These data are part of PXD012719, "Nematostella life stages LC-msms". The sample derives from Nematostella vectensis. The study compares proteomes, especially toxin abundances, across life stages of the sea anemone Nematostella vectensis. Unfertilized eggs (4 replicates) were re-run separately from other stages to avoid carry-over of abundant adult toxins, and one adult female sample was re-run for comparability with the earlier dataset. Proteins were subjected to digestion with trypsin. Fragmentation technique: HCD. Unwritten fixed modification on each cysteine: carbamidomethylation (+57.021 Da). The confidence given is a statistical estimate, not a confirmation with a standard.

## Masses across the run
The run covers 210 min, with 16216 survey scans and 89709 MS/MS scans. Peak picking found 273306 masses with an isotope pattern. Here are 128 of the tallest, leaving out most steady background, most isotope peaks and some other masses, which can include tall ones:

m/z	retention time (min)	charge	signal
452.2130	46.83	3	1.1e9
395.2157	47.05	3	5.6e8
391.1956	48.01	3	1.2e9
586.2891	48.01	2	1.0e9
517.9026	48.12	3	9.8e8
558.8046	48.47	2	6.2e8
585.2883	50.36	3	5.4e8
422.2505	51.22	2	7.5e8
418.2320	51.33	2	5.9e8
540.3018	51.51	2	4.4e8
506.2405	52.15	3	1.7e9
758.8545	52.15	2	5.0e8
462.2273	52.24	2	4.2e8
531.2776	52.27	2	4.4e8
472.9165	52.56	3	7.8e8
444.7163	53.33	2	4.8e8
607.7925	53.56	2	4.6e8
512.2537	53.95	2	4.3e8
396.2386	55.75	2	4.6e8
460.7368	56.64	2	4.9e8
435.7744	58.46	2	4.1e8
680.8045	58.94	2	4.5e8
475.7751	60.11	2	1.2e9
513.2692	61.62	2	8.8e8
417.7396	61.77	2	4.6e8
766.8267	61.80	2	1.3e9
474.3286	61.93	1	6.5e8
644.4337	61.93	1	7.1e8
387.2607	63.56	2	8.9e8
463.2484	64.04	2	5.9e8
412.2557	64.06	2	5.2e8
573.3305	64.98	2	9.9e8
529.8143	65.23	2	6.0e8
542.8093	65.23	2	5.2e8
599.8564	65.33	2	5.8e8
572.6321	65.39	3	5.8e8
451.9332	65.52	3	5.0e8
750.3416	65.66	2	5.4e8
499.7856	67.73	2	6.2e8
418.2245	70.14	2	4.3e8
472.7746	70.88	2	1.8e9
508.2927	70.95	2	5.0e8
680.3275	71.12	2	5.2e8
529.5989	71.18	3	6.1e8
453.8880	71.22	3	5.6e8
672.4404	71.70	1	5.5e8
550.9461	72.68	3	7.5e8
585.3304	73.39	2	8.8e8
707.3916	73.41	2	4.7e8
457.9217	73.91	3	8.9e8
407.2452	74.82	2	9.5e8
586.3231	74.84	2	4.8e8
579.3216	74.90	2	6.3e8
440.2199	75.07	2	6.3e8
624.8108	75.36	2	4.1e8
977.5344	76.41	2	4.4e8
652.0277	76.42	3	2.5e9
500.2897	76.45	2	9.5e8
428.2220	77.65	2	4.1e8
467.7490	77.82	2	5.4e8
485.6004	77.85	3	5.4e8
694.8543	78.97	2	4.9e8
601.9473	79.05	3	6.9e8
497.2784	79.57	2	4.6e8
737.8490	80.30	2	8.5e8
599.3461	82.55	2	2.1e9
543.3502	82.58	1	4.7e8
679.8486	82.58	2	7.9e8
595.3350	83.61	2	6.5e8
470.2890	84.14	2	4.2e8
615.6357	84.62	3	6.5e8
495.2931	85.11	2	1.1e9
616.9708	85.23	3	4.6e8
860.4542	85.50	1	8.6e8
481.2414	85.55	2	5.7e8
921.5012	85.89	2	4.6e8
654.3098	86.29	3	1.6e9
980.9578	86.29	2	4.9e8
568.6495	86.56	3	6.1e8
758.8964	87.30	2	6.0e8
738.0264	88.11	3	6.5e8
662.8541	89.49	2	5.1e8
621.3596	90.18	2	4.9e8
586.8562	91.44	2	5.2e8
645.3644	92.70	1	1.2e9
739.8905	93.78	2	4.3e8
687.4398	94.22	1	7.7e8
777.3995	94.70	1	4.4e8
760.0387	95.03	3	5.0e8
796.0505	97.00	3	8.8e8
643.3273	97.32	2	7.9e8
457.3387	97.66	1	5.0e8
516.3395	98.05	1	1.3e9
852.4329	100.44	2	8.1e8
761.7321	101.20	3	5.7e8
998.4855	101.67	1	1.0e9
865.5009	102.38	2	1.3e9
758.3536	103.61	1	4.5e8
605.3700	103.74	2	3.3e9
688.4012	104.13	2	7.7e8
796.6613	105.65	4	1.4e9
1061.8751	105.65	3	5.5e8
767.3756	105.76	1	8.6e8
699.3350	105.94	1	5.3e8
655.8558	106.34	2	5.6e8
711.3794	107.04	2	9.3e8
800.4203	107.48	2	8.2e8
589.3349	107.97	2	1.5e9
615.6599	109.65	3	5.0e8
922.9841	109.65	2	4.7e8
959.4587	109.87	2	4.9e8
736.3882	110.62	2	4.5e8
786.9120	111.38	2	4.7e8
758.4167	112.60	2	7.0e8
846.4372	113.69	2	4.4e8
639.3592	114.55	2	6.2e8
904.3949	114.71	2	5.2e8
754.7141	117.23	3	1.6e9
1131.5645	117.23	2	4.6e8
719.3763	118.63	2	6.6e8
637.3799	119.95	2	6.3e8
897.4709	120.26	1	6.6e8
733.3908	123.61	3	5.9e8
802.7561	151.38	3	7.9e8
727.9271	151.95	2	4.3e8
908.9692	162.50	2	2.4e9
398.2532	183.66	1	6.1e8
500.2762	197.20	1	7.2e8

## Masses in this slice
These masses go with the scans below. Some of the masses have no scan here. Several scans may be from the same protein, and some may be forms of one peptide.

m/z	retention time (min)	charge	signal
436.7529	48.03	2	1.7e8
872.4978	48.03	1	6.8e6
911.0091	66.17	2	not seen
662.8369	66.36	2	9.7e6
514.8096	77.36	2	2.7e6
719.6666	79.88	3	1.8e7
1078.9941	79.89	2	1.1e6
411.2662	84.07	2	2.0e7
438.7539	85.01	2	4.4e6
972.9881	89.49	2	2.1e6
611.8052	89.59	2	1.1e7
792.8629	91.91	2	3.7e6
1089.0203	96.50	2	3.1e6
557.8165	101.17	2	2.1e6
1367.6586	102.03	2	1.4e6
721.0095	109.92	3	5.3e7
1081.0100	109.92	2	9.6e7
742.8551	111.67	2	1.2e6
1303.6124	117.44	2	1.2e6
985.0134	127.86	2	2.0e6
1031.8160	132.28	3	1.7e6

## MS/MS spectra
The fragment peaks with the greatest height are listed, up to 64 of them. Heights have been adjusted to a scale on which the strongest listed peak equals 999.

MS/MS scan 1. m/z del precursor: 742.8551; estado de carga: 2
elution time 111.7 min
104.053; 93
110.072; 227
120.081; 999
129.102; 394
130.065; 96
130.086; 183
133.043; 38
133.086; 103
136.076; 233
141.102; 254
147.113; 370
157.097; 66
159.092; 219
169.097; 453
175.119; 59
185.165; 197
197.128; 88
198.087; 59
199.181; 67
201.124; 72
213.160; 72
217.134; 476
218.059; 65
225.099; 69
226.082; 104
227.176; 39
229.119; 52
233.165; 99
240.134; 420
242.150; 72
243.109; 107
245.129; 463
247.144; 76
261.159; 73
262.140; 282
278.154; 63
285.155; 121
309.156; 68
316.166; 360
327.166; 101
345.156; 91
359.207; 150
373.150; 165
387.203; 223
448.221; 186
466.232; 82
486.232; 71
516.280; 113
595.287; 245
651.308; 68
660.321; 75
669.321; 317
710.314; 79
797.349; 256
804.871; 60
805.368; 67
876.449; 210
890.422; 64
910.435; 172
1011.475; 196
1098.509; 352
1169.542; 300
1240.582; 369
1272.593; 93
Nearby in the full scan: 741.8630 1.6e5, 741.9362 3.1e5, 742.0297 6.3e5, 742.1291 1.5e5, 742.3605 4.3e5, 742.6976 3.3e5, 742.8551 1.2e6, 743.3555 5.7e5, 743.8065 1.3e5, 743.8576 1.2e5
Annotation:
147.11,y1 +K
262.14,y2 +D
448.22,y3 +W
595.29,y4 +F
710.31,y5 +D
797.35,y6 +S
910.44,y7 +L
1011.48,y8 +T
1098.51,y9 +S
1169.54,y10 +A
1240.58,y11 +A
669.32,y12^2 +P
245.13,b2 +FP
316.17,b3 +A
387.20,b4 +A
890.42,b9
129.10,y1-H2O
130.09,y1-NH3
660.32,y12-H2O^2
217.13,a2
359.21,a4
141.10,int(PA-CO)
169.10,int(PA)
201.12,int(LS)
240.13,int(PAA)
327.17,int(PAAS)
120.08,F immonium
159.09,W immonium
First choice: FPAASTLSDFWDK
Est. probability: 0.99
From: Peptidase M14 domain-containing protein (NEMVEDRAFT_v1g836, A7SWF6)

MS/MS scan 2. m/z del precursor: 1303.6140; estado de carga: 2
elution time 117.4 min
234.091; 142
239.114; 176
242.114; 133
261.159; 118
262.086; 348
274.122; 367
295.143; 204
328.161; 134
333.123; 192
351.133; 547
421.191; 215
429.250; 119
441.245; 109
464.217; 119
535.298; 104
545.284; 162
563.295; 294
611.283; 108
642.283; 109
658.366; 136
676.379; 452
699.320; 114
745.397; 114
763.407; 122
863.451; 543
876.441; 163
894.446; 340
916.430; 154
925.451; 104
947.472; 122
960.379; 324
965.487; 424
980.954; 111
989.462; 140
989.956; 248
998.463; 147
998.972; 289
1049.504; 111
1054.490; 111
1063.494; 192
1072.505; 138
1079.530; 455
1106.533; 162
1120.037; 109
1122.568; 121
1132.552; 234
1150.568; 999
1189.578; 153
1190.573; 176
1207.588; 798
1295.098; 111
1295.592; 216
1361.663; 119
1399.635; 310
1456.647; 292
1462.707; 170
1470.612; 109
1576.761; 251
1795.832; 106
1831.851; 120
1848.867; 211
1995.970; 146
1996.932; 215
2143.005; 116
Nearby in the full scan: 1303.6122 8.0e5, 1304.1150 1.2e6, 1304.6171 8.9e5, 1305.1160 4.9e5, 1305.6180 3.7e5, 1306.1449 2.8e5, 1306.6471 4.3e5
Annotation:
351.13,y3 +CTA
464.22,y4 +L
611.28,y5 +F
1399.64,y13
1456.65,y14 +G
239.11,b2 +HT
563.30,b6
676.38,b7 +L
763.41,b8 +S
894.45,b9 +M
965.49,b10 +A
1079.53,b11 +N
1150.57,b12 +A
1207.59,b13 +G
1361.66,b15 +PG
1462.71,b16 +T
1576.76,b17 +N
1848.87,b20 +GSQ
998.46,b21^2 +F
2143.01,b22 +F
333.12,y3-H2O
545.28,b6-H2O
658.37,b7-H2O
745.40,b8-H2O
876.44,b9-H2O
947.47,b10-H2O
1132.55,b12-H2O
1189.58,b13-H2O
1190.57,b13-NH3
1831.85,b20-NH3
916.43,b20-NH3^2
989.46,b21-H2O^2
989.96,b21-NH3^2
1063.49,b22-NH3^2
1120.04,b23-NH3^2
535.30,a6
1122.57,a12
1295.10,p-NH3^2
234.09,int(CT-CO)
261.16,int(FL)
262.09,int(CT)
274.12,int(LC)
295.14,int(FF)
421.19,int(FLC)
998.97,b21^2 iso1
1295.59,p-NH3^2 iso1
First choice: HTGPGILSMANAGPGTNGSQFFLCTA
Est. probability: 0.99
From: Peptidyl-prolyl cis-trans isomerase (NEMVEDRAFT_v1g237586, A7SXN2)

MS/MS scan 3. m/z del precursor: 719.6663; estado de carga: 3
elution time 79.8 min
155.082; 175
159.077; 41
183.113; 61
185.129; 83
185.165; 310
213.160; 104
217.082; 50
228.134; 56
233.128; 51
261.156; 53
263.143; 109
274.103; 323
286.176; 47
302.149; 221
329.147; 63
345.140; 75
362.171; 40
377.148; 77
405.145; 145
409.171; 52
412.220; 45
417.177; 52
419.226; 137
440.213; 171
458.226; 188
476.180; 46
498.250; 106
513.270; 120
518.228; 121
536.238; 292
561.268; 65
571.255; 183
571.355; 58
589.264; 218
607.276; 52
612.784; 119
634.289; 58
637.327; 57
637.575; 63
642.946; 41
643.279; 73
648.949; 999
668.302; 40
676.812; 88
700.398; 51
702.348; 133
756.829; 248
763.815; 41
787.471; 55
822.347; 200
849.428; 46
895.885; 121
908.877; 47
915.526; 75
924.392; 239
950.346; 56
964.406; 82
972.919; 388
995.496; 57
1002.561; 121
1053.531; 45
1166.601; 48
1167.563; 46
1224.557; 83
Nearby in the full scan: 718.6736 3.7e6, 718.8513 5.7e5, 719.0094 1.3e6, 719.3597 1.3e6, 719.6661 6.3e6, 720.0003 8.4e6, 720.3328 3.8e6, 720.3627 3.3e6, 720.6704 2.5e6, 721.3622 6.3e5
Annotation:
261.16,y3 +GGK
419.23,y5 +GT
995.50,y10
498.25,y10^2
1224.56,y13 +GGD
612.78,y13^2
676.81,y14^2 +Q
756.83,y15^2 +C
822.35,y16^2 +M
895.89,y17^2 +F
924.39,y18^2 +G
972.92,y19^2 +P
648.95,y19^3
213.16,b2 +VI
668.30,y14-NH3^2
964.41,y19-NH3^2
185.17,a2
274.10,int(DGT)
302.15,int(PGF)
377.15,int(GGDF)
First choice: VIPGFMCQGGDFTRGDGTGGK
Est. probability: 0.99
From: Peptidyl-prolyl cis-trans isomerase (NEMVEDRAFT_v1g237586, A7SXN2)

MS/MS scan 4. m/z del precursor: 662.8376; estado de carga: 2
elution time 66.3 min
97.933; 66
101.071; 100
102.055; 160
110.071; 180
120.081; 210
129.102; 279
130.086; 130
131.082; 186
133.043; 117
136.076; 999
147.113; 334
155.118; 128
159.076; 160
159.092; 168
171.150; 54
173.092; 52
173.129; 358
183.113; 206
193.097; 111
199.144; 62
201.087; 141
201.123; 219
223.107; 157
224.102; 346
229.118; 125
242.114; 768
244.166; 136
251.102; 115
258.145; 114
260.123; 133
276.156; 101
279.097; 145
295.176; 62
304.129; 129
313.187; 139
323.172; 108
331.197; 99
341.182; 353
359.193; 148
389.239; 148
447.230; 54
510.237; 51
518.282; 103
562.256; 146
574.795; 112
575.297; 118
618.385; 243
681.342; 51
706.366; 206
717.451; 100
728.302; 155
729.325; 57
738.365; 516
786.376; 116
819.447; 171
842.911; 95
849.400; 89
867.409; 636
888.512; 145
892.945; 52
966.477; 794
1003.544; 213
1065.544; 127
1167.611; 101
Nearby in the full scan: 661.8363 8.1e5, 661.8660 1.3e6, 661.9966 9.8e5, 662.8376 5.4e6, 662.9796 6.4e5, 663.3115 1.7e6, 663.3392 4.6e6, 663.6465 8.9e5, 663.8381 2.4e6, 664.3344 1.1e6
Annotation:
147.11,y1 +K
618.39,y6
717.45,y7 +V
888.51,y9 +GN
1003.54,y10 +D
159.08,b2 +AS
129.10,y1-H2O
130.09,y1-NH3
575.30,y11-NH3^2
304.13,b3-H2O
131.08,a2
258.15,int(VSA)
136.08,Y immonium
First choice: ASYDGNVSALTVK
Est. probability: 0.90
From: Ig-like domain-containing protein (NEMVEDRAFT_v1g80526, A7RGL7)

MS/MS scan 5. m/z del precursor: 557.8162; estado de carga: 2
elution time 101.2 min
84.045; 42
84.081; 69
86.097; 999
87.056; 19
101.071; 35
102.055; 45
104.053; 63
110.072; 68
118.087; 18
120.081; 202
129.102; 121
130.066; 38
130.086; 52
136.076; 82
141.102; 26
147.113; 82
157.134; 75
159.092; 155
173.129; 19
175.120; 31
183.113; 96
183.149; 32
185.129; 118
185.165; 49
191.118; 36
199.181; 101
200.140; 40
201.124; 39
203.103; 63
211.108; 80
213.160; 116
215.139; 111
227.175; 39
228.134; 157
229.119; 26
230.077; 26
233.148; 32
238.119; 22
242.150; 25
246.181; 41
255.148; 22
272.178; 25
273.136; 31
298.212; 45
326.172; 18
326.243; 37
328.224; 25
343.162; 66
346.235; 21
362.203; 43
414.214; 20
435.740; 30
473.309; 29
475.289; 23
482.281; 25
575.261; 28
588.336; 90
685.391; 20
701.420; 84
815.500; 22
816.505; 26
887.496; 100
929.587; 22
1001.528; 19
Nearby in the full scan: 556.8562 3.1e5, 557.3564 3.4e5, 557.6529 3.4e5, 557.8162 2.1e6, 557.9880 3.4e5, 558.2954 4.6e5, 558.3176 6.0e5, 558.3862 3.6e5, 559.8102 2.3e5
Annotation:
147.11,y1 +K
246.18,y2 +V
473.31,y4 +NI
588.34,y5 +D
701.42,y6 +I
887.50,y7 +W
228.13,b2 +LN
414.21,b3 +W
129.10,y1-H2O
130.09,y1-NH3
435.74,y7-NH3^2
211.11,b2-NH3
200.14,a2
185.17,int(IV-CO)
201.12,int(ID-CO)
213.16,int(IV)
229.12,int(ID)
230.08,int(DN)
343.16,int(IDN)
84.08,K-NH3 immonium
86.10,L/I immonium
87.06,N immonium
159.09,W immonium
First choice: LNWIDNIVK
Est. probability: 0.99
From: Peptidase S1 domain-containing protein (NEMVEDRAFT_v1g85993, A7RLC0)

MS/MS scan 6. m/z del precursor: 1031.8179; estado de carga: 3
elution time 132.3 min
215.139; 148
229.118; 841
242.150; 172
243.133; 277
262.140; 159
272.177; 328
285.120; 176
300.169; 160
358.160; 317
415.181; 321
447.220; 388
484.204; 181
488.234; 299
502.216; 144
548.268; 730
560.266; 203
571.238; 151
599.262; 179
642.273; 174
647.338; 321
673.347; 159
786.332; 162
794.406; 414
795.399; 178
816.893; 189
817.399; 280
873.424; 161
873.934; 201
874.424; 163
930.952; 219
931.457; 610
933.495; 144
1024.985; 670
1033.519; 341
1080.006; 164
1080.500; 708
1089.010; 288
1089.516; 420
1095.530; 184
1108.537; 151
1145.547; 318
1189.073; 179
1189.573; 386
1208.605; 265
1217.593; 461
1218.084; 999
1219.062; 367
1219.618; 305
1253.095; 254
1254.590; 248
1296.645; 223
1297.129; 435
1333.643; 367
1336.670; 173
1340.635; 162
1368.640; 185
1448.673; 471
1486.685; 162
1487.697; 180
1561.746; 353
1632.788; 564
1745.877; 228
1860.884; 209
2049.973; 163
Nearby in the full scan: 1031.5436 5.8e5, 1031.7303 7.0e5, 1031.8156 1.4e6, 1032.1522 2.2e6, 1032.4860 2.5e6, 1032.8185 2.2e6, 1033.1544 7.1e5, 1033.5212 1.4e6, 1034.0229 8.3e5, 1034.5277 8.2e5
Annotation:
262.14,y2 +DK
447.22,y5 +GGA
548.27,y6 +T
647.34,y7 +V
794.41,y8 +F
931.46,y9 +H
1333.64,y13
1448.67,y14 +D
1561.75,y15 +L
1632.79,y16 +A
816.89,y16^2
1745.88,y17 +I
873.42,y17^2
1860.88,y18 +D
930.95,y18^2
1024.99,y20^2 +GM
1089.01,y21^2 +Q
1145.55,y22^2 +I
1189.07,y23^2 +S
1217.59,y24^2 +G
1253.10,y25^2 +A
1368.64,y28^2 +GSS
229.12,b2 +DL
358.16,b3 +E
415.18,b4 +G
502.22,b5 +S
1080.01,y21-H2O^2
1080.50,y21-NH3^2
484.20,b5-H2O
571.24,b6-H2O
642.27,b7-H2O
786.33,b9-H2O
215.14,int(LE-CO)
242.15,int(IQ)
243.13,int(LE)
817.40,y16^2 iso1
873.93,y17^2 iso1
1089.52,y21^2 iso1
1189.57,y23^2 iso1
1218.08,y24^2 iso1
First choice: DLEGSSAGSIQGMDIALDDSVTHFVTGGADK
Est. probability: 0.99
From: Cilia- and flagella-associated protein 52 (NEMVEDRAFT_v1g84810, A7RKM0)

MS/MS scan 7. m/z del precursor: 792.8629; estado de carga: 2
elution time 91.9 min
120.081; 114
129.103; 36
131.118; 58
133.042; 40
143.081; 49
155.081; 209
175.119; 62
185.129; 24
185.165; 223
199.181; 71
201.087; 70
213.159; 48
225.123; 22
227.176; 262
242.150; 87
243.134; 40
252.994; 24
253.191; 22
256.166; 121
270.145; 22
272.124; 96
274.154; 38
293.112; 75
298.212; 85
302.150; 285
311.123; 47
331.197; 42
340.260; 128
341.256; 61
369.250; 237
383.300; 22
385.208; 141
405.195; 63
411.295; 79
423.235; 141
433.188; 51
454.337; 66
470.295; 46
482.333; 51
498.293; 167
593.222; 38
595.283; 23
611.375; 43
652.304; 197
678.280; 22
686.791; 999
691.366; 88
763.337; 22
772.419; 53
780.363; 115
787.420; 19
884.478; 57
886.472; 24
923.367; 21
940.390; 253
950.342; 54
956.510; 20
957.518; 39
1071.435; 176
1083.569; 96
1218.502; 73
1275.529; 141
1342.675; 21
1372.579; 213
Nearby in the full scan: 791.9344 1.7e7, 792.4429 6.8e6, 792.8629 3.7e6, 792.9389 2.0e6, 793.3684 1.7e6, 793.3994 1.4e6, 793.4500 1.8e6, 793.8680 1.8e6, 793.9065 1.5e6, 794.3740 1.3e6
Relative to scan 3, the neutral mass is about 572.27 Da lighter. The peaks in common include that scan's b2. Moved by the same mass, divided by the ion's charge: that scan's y10 to 423.24 (y3 here), y13 to 652.30 (y6 here), y19^2 to 686.79 (y12^2 here).
Annotation:
175.12,y1 +R
423.24,y3 +FT
595.28,y5 +GD
652.30,y6 +G
780.36,y7 +Q
940.39,y8 +C
1071.44,y9 +M
1218.50,y10 +F
1275.53,y11 +G
1372.58,y12 +P
686.79,y12^2
213.16,b2 +VI
763.34,y7-NH3
923.37,y8-NH3
678.28,y12-NH3^2
185.17,a2
155.08,int(PG)
302.15,int(PGF)
433.19,int(PGFM)
593.22,int(PGFMC)
120.08,F immonium
133.04,C(cam) immonium
First choice: VIPGFMCQGGDFTR
Est. probability: 0.90
From: Peptidyl-prolyl cis-trans isomerase (NEMVEDRAFT_v1g237586, A7SXN2)

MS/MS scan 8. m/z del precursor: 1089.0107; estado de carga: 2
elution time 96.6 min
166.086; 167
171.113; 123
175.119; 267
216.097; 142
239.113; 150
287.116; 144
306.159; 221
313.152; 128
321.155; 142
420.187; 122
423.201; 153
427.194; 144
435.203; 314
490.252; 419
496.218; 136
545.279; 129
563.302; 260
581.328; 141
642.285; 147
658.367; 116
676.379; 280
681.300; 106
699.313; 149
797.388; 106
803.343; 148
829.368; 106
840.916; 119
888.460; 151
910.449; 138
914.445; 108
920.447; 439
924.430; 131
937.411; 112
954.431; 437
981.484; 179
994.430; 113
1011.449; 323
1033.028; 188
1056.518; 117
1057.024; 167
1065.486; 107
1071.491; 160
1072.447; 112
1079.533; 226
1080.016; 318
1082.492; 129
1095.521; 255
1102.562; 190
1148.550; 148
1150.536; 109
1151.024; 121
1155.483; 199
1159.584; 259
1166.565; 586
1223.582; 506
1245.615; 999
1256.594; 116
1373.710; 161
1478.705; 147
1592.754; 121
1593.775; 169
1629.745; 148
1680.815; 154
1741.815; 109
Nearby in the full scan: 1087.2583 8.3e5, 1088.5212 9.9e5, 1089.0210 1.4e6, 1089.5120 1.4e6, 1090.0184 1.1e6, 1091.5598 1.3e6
Compared with scan 2, the neutral mass is about 429.21 Da lighter. Shared peaks include that scan's b2, b6 and b7.
Annotation:
166.09,y1 +F
313.15,y2 +F
699.31,y6
954.43,y9 +PGT
1011.45,y10 +G
1082.49,y11 +A
239.11,b2 +HT
563.30,b6
676.38,b7 +L
910.45,b9 +SM[+15.9949]
981.48,b10 +A
1095.52,b11 +N
1166.57,b12 +A
1223.58,b13 +G
1478.71,b16 +PGT
1592.75,b17 +N
423.20,y3-H2O
681.30,y6-H2O
937.41,y9-NH3
994.43,y10-NH3
545.28,b6-H2O
658.37,b7-H2O
1102.56,b12-CH4SO
1148.55,b12-H2O
1159.58,b13-CH4SO
924.43,b20-NH3^2
1080.02,p-H2O^2
171.11,int(GI)
216.10,int(TN)
420.19,int(GSQF)
427.19,int(PGTNG)
First choice: HTGPGILSM[+15.9949]ANAGPGTNGSQFF
Est. probability: 0.99
From: Peptidyl-prolyl cis-trans isomerase (NEMVEDRAFT_v1g237586, A7SXN2)

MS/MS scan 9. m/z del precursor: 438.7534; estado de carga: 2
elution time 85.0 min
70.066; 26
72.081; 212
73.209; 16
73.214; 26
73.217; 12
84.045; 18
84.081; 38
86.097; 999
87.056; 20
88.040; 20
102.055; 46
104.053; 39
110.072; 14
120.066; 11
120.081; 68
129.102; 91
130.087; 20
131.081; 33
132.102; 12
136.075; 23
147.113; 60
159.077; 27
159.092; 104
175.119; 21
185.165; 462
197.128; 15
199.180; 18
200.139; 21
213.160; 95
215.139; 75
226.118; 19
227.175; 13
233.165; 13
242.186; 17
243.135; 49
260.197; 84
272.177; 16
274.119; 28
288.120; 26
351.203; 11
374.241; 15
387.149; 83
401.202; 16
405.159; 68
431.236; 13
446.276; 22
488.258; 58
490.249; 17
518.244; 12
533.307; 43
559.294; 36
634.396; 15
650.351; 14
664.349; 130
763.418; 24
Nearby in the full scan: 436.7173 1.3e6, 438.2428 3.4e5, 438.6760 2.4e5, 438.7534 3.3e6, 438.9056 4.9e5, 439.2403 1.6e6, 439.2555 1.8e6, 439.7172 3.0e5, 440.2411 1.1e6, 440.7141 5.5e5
Annotation:
147.11,y1 +K
260.20,y2 +I
446.28,y3 +W
533.31,y4 +S
664.35,y5 +M
763.42,y6 +V
213.16,b2 +LV
431.24,b4 +MS
129.10,y1-H2O
130.09,y1-NH3
242.19,y2-H2O
185.17,a2
274.12,int(SW)
387.15,int(MSW-H2O)
405.16,int(MSW)
518.24,int(MSWI)
72.08,V immonium
84.08,K-NH3 immonium
86.10,L/I immonium
104.05,M immonium
159.09,W immonium
First choice: LVMSWIK
Est. probability: 0.99
From: Peptidase M14 domain-containing protein (NEMVEDRAFT_v1g836, A7SWF6)

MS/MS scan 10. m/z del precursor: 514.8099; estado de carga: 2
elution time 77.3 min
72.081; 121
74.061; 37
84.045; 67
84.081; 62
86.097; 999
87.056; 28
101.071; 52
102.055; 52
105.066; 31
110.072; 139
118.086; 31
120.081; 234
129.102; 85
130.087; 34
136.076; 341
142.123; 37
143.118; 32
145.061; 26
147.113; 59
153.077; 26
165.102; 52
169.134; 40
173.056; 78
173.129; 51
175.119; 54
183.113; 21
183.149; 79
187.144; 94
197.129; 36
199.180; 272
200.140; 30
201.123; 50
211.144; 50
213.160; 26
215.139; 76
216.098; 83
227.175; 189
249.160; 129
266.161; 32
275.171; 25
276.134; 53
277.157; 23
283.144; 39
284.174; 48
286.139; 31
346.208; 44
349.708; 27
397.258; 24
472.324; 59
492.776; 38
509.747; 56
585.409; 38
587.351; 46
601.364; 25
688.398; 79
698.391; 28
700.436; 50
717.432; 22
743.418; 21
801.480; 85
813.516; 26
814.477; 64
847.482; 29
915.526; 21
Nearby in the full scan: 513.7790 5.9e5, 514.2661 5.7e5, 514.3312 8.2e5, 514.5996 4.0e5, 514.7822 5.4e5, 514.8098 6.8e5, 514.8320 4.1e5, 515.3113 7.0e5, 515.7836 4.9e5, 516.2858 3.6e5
Annotation:
175.12,y1 +R
472.32,y4 +ALI
585.41,y5 +L
700.44,y6 +D
814.48,y7 +N
915.53,y8 +T
215.14,b2 +LT
197.13,b2-H2O
187.14,a2
74.06,T immonium
86.10,L/I immonium
87.06,N immonium
First choice: LTNDLALIR
Est. probability: 0.99
From: Peptidase S1 domain-containing protein (NEMVEDRAFT_v1g85993, A7RLC0)

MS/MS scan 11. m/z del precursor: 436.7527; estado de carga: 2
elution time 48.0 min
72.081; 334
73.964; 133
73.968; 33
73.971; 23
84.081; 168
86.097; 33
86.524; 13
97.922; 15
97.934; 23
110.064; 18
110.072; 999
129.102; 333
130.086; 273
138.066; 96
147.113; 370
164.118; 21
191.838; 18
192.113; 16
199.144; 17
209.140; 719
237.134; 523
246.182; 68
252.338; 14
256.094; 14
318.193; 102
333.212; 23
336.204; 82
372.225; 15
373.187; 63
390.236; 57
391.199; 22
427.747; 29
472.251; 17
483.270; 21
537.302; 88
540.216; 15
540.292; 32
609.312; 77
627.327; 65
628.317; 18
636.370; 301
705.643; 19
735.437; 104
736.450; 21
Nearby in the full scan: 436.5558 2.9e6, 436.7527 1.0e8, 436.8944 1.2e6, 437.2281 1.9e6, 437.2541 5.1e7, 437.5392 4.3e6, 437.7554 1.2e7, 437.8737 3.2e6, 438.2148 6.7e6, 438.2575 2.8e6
Annotation:
147.11,y1 +K
246.18,y2 +V
333.21,y3 +S
390.24,y4 +G
537.30,y5 +F
636.37,y6 +V
735.44,y7 +V
237.13,b2 +HV
336.20,b3 +V
483.27,b4 +F
540.29,b5 +G
627.33,b6 +S
129.10,y1-H2O
130.09,y1-NH3
372.23,y4-H2O
318.19,b3-H2O
609.31,b6-H2O
209.14,a2
427.75,p-H2O^2
199.14,int(VV)
391.20,int(VFGS)
72.08,V immonium
84.08,K-NH3 immonium
110.07,H immonium
First choice: HVVFGSVK
Est. probability: 0.99
From: Peptidyl-prolyl cis-trans isomerase (NEMVEDRAFT_v1g237586, A7SXN2)

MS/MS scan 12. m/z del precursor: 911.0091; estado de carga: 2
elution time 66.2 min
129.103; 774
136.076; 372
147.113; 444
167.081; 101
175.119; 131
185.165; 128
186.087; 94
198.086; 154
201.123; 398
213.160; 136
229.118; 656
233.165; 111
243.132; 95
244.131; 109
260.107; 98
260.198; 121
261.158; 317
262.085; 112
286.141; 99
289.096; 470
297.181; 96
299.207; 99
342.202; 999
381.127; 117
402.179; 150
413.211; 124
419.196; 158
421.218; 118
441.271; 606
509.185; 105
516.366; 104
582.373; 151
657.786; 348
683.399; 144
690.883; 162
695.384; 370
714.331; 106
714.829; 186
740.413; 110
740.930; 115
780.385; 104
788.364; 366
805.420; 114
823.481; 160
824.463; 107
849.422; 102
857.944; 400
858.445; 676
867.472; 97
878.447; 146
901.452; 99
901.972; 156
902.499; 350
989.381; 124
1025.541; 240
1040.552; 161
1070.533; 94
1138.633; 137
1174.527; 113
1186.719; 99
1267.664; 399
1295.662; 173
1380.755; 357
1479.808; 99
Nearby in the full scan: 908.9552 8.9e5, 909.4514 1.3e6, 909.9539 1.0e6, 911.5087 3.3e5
Annotation:
147.11,y1 +K
413.21,y3 +HE
695.38,y6 +PGK
823.48,y7 +K
1025.54,y9 +SD
1138.63,y10 +I
1267.66,y11 +E
1380.76,y12 +L
690.88,y12^2
1479.81,y13 +V
740.41,y13^2
229.12,b2 +DL
342.20,b3 +L
441.27,b4 +V
683.40,b6 +LE
129.10,y1-H2O
201.12,a2
902.50,p-NH3^2
185.17,int(LV-CO)
213.16,int(LV)
244.13,int(DK)
First choice: DLLVLEISDKPGKHEK
Est. probability: 0.99
From: Peptidase M14 domain-containing protein (NEMVEDRAFT_v1g836, A7SWF6)

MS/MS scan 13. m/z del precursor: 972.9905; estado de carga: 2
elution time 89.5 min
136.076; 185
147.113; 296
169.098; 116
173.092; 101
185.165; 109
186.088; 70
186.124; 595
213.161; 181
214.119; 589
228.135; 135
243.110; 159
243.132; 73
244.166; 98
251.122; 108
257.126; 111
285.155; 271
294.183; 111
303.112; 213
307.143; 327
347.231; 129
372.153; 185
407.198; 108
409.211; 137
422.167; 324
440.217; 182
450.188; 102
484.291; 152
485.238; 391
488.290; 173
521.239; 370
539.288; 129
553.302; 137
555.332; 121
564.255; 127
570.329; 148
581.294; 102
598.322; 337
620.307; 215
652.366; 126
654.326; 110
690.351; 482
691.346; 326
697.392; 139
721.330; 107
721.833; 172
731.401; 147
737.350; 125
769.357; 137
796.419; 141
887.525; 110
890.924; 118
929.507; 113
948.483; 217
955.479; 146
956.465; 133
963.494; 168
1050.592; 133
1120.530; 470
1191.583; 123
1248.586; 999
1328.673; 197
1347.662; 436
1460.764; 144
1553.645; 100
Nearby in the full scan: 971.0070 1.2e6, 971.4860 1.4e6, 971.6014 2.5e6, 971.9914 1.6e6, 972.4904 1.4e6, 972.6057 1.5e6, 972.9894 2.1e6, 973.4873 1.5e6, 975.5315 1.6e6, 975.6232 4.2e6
Annotation:
147.11,y1 +K
307.14,y2 +C
422.17,y3 +D
521.24,y4 +V
620.31,y5 +V
691.35,y6 +A
948.48,y9 +GTV
1120.53,y11 +GD
1191.58,y12 +A
1248.59,y13 +G
1347.66,y14 +V
1460.76,y15 +L
243.11,b3 +GGQ
372.15,b4 +E
485.24,b5 +L
598.32,b6 +L
697.39,b7 +V
581.29,b6-NH3
570.33,a6
185.17,int(LV-CO)
186.09,int(GQ)
213.16,int(LV)
228.14,int(VGA)
243.13,int(EL)
285.16,int(VGAG)
First choice: GGQELLVGAGDGTVAVVDCK
Est. probability: 0.99
From: Cilia- and flagella-associated protein 52 (NEMVEDRAFT_v1g84810, A7RKM0)

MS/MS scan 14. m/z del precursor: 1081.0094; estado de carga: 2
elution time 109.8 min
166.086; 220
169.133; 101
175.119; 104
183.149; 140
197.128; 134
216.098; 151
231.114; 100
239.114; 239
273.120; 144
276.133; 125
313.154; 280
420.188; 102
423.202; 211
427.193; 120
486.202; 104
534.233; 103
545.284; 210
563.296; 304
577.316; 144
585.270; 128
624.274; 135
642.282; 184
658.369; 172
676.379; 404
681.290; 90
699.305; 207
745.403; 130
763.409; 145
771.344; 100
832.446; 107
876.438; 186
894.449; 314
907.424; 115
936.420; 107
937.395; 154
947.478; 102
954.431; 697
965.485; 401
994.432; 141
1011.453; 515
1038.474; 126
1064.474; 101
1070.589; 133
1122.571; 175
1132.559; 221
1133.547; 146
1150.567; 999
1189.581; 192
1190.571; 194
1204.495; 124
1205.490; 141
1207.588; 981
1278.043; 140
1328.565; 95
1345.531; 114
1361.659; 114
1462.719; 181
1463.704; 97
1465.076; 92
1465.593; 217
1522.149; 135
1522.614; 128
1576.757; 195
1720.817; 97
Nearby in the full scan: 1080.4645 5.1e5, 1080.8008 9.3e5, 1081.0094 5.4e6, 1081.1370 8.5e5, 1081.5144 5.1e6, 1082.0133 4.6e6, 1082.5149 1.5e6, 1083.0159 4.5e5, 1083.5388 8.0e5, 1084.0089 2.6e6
Relative to scan 8, this peptide measures about 16.00 Da lighter. Recurring here: that scan's b2, b6, b7, y1, y2, y6, y9 and y10. Moved by the same mass: that scan's b9 to 894.45, b10 to 965.49, b12 to 1150.57, b13 to 1207.59, b16 to 1462.72.
Annotation:
166.09,y1 +F
313.15,y2 +F
585.27,y5 +GSQ
699.31,y6 +N
954.43,y9 +PGT
1011.45,y10 +G
239.11,b2 +HT
563.30,b6
676.38,b7 +L
763.41,b8 +S
894.45,b9 +M
965.49,b10 +A
1150.57,b12 +NA
1207.59,b13 +G
1361.66,b15 +PG
1462.72,b16 +T
1576.76,b17 +N
1720.82,b19 +GS
423.20,y3-H2O
681.29,y6-H2O
936.42,y9-H2O
937.40,y9-NH3
994.43,y10-NH3
1064.47,y11-H2O
545.28,b6-H2O
658.37,b7-H2O
745.40,b8-H2O
876.44,b9-H2O
947.48,b10-H2O
1132.56,b12-H2O
1133.55,b12-NH3
1189.58,b13-H2O
1190.57,b13-NH3
1122.57,a12
216.10,int(TN)
273.12,int(GTN)
276.13,int(QF)
420.19,int(GSQF)
427.19,int(PGTNG)
First choice: HTGPGILSMANAGPGTNGSQFF
Est. probability: 0.99
From: Peptidyl-prolyl cis-trans isomerase (NEMVEDRAFT_v1g237586, A7SXN2)

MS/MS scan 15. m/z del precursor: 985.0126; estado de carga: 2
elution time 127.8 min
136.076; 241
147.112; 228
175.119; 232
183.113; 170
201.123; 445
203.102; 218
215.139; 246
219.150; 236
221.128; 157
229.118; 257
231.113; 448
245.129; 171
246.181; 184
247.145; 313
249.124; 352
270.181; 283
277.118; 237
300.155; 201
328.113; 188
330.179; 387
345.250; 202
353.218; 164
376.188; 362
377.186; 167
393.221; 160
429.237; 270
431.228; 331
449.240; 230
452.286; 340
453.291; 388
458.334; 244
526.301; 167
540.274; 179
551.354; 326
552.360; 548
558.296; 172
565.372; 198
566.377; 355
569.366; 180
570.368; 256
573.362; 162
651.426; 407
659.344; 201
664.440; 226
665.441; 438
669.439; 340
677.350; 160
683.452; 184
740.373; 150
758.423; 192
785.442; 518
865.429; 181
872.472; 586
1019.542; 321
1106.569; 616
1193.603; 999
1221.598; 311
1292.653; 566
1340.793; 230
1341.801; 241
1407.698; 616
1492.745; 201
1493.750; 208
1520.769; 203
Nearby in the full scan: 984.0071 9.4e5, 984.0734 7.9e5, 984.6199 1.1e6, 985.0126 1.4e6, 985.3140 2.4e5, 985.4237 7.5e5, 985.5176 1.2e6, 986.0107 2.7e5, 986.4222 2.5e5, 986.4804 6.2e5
Annotation:
147.11,y1 +K
246.18,y2 +V
345.25,y3 +V
458.33,y4 +I
573.36,y5 +D
785.44,y7 +PD
872.47,y8 +S
1019.54,y9 +F
1106.57,y10 +S
1193.60,y11 +S
1407.70,y13 +DV
1520.77,y14 +L
249.12,b2 +FT
449.24,b4 +VT
677.35,b6 +LD
231.11,b2-H2O
330.18,b3-H2O
431.23,b4-H2O
659.34,b6-H2O
221.13,a2
183.11,int(TV-H2O)
201.12,int(TV)
215.14,int(TL)
229.12,int(LD)
328.11,int(PDD)
429.24,int(VTLD)
First choice: FTVTLDVSSFSPDDIVVK
Est. probability: 0.99
From: SHSP domain-containing protein (NEMVEDRAFT_v1g129113, A7SRS2)

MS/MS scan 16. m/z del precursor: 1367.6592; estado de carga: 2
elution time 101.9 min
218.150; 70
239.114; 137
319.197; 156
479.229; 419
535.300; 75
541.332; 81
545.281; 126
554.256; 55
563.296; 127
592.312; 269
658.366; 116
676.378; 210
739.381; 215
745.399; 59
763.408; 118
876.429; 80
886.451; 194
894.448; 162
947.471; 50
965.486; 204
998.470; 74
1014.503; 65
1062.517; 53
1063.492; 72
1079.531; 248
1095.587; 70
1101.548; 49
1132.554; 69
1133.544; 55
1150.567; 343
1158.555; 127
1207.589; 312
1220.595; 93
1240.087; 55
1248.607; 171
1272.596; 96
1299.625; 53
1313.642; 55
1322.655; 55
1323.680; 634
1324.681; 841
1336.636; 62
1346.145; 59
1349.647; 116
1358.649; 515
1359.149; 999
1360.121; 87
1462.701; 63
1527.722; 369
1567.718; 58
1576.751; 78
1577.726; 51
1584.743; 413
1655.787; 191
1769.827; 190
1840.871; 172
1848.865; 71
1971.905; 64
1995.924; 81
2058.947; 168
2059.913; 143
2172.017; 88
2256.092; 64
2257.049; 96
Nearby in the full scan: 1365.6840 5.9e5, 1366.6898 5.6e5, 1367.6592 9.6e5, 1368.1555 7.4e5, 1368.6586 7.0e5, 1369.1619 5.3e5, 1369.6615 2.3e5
Relative to scan 2, this peptide measures about 128.09 Da heavier. Shared peaks include that scan's b10, b11, b12, b13, b16, b17, b20 and b21^2. Shifted by that mass: scan 2's y3 to 479.23 (y4 here), y4 to 592.31 (y5 here), y5 to 739.38 (y6 here), y13 to 1527.72 (y14 here), y14 to 1584.74 (y15 here).
Annotation:
218.15,y2 +AK
319.20,y3 +T
479.23,y4 +C
592.31,y5 +L
739.38,y6 +F
886.45,y7 +F
1014.50,y8 +Q
1101.55,y9 +S
1158.56,y10 +G
1272.60,y11 +N
1527.72,y14 +PGT
1584.74,y15 +G
1655.79,y16 +A
1769.83,y17 +N
1840.87,y18 +A
1971.91,y19 +M
2058.95,y20 +S
2172.02,y21 +L
1248.61,y25^2
239.11,b2 +HT
563.30,b6
676.38,b7 +L
763.41,b8 +S
894.45,b9 +M
965.49,b10 +A
1079.53,b11 +N
1150.57,b12 +A
1207.59,b13 +G
1462.70,b16 +PGT
1576.75,b17 +N
1848.87,b20 +GSQ
1995.92,b21 +F
998.47,b21^2
2256.09,b23 +FL
1567.72,y15-NH3
1240.09,y25-NH3^2
545.28,b6-H2O
658.37,b7-H2O
745.40,b8-H2O
876.43,b9-H2O
947.47,b10-H2O
1062.52,b11-NH3
1132.55,b12-H2O
1133.54,b12-NH3
1063.49,b22-NH3^2
535.30,a6
1358.65,p-H2O^2
1359.15,p-NH3^2
First choice: HTGPGILSMANAGPGTNGSQFFLCTAK
Est. probability: 0.99
From: Peptidyl-prolyl cis-trans isomerase (NEMVEDRAFT_v1g237586, A7SXN2)

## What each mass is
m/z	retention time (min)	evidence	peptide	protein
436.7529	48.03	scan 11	HVVFGSVK	Peptidyl-prolyl cis-trans isomerase (A7SXN2)
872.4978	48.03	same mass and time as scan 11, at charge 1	HVVFGSVK	Peptidyl-prolyl cis-trans isomerase (A7SXN2)
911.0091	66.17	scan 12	DLLVLEISDKPGKHEK	Peptidase M14 domain-containing protein (A7SWF6)
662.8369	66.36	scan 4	ASYDGNVSALTVK	Ig-like domain-containing protein (A7RGL7)
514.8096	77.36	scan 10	LTNDLALIR	Peptidase S1 domain-containing protein (A7RLC0)
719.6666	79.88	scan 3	VIPGFMCQGGDFTRGDGTGGK	Peptidyl-prolyl cis-trans isomerase (A7SXN2)
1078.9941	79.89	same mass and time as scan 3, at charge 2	VIPGFMCQGGDFTRGDGTGGK	Peptidyl-prolyl cis-trans isomerase (A7SXN2)
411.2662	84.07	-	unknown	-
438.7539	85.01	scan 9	LVMSWIK	Peptidase M14 domain-containing protein (A7SWF6)
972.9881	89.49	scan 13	GGQELLVGAGDGTVAVVDCK	Cilia- and flagella-associated protein 52 (A7RKM0)
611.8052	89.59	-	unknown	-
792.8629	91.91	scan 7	VIPGFMCQGGDFTR	Peptidyl-prolyl cis-trans isomerase (A7SXN2)
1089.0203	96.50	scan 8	HTGPGILSM[+15.9949]ANAGPGTNGSQFF	Peptidyl-prolyl cis-trans isomerase (A7SXN2)
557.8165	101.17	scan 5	LNWIDNIVK	Peptidase S1 domain-containing protein (A7RLC0)
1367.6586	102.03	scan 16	HTGPGILSMANAGPGTNGSQFFLCTAK	Peptidyl-prolyl cis-trans isomerase (A7SXN2)
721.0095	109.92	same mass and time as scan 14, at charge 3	HTGPGILSMANAGPGTNGSQFF	Peptidyl-prolyl cis-trans isomerase (A7SXN2)
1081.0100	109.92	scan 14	HTGPGILSMANAGPGTNGSQFF	Peptidyl-prolyl cis-trans isomerase (A7SXN2)
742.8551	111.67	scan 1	FPAASTLSDFWDK	Peptidase M14 domain-containing protein (A7SWF6)
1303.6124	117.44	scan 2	HTGPGILSMANAGPGTNGSQFFLCTA	Peptidyl-prolyl cis-trans isomerase (A7SXN2)
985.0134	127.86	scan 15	FTVTLDVSSFSPDDIVVK	SHSP domain-containing protein (A7SRS2)
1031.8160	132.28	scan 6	DLEGSSAGSIQGMDIALDDSVTHFVTGGADK	Cilia- and flagella-associated protein 52 (A7RKM0)

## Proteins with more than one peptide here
- Scans 1, 9 and 12: 3 peptides of Peptidase M14 domain-containing protein (NEMVEDRAFT_v1g836, A7SWF6). These scans cover residues 41-56, 160-166 and 275-287 of its 378 residues.
- Scans 2, 3, 7, 8, 11, 14 and 16: 6 peptides of Peptidyl-prolyl cis-trans isomerase (NEMVEDRAFT_v1g237586, A7SXN2). These scans cover residues 55-75, 91-117 and 125-132 of its 163 residues.
- Scans 5 and 10: 2 peptides of Peptidase S1 domain-containing protein (NEMVEDRAFT_v1g85993, A7RLC0). These scans cover residues 106-114 and 249-257 of its 259 residues.
- Scans 6 and 13: 2 peptides of Cilia- and flagella-associated protein 52 (NEMVEDRAFT_v1g84810, A7RKM0). These scans cover residues 259-278 and 538-568 of its 631 residues.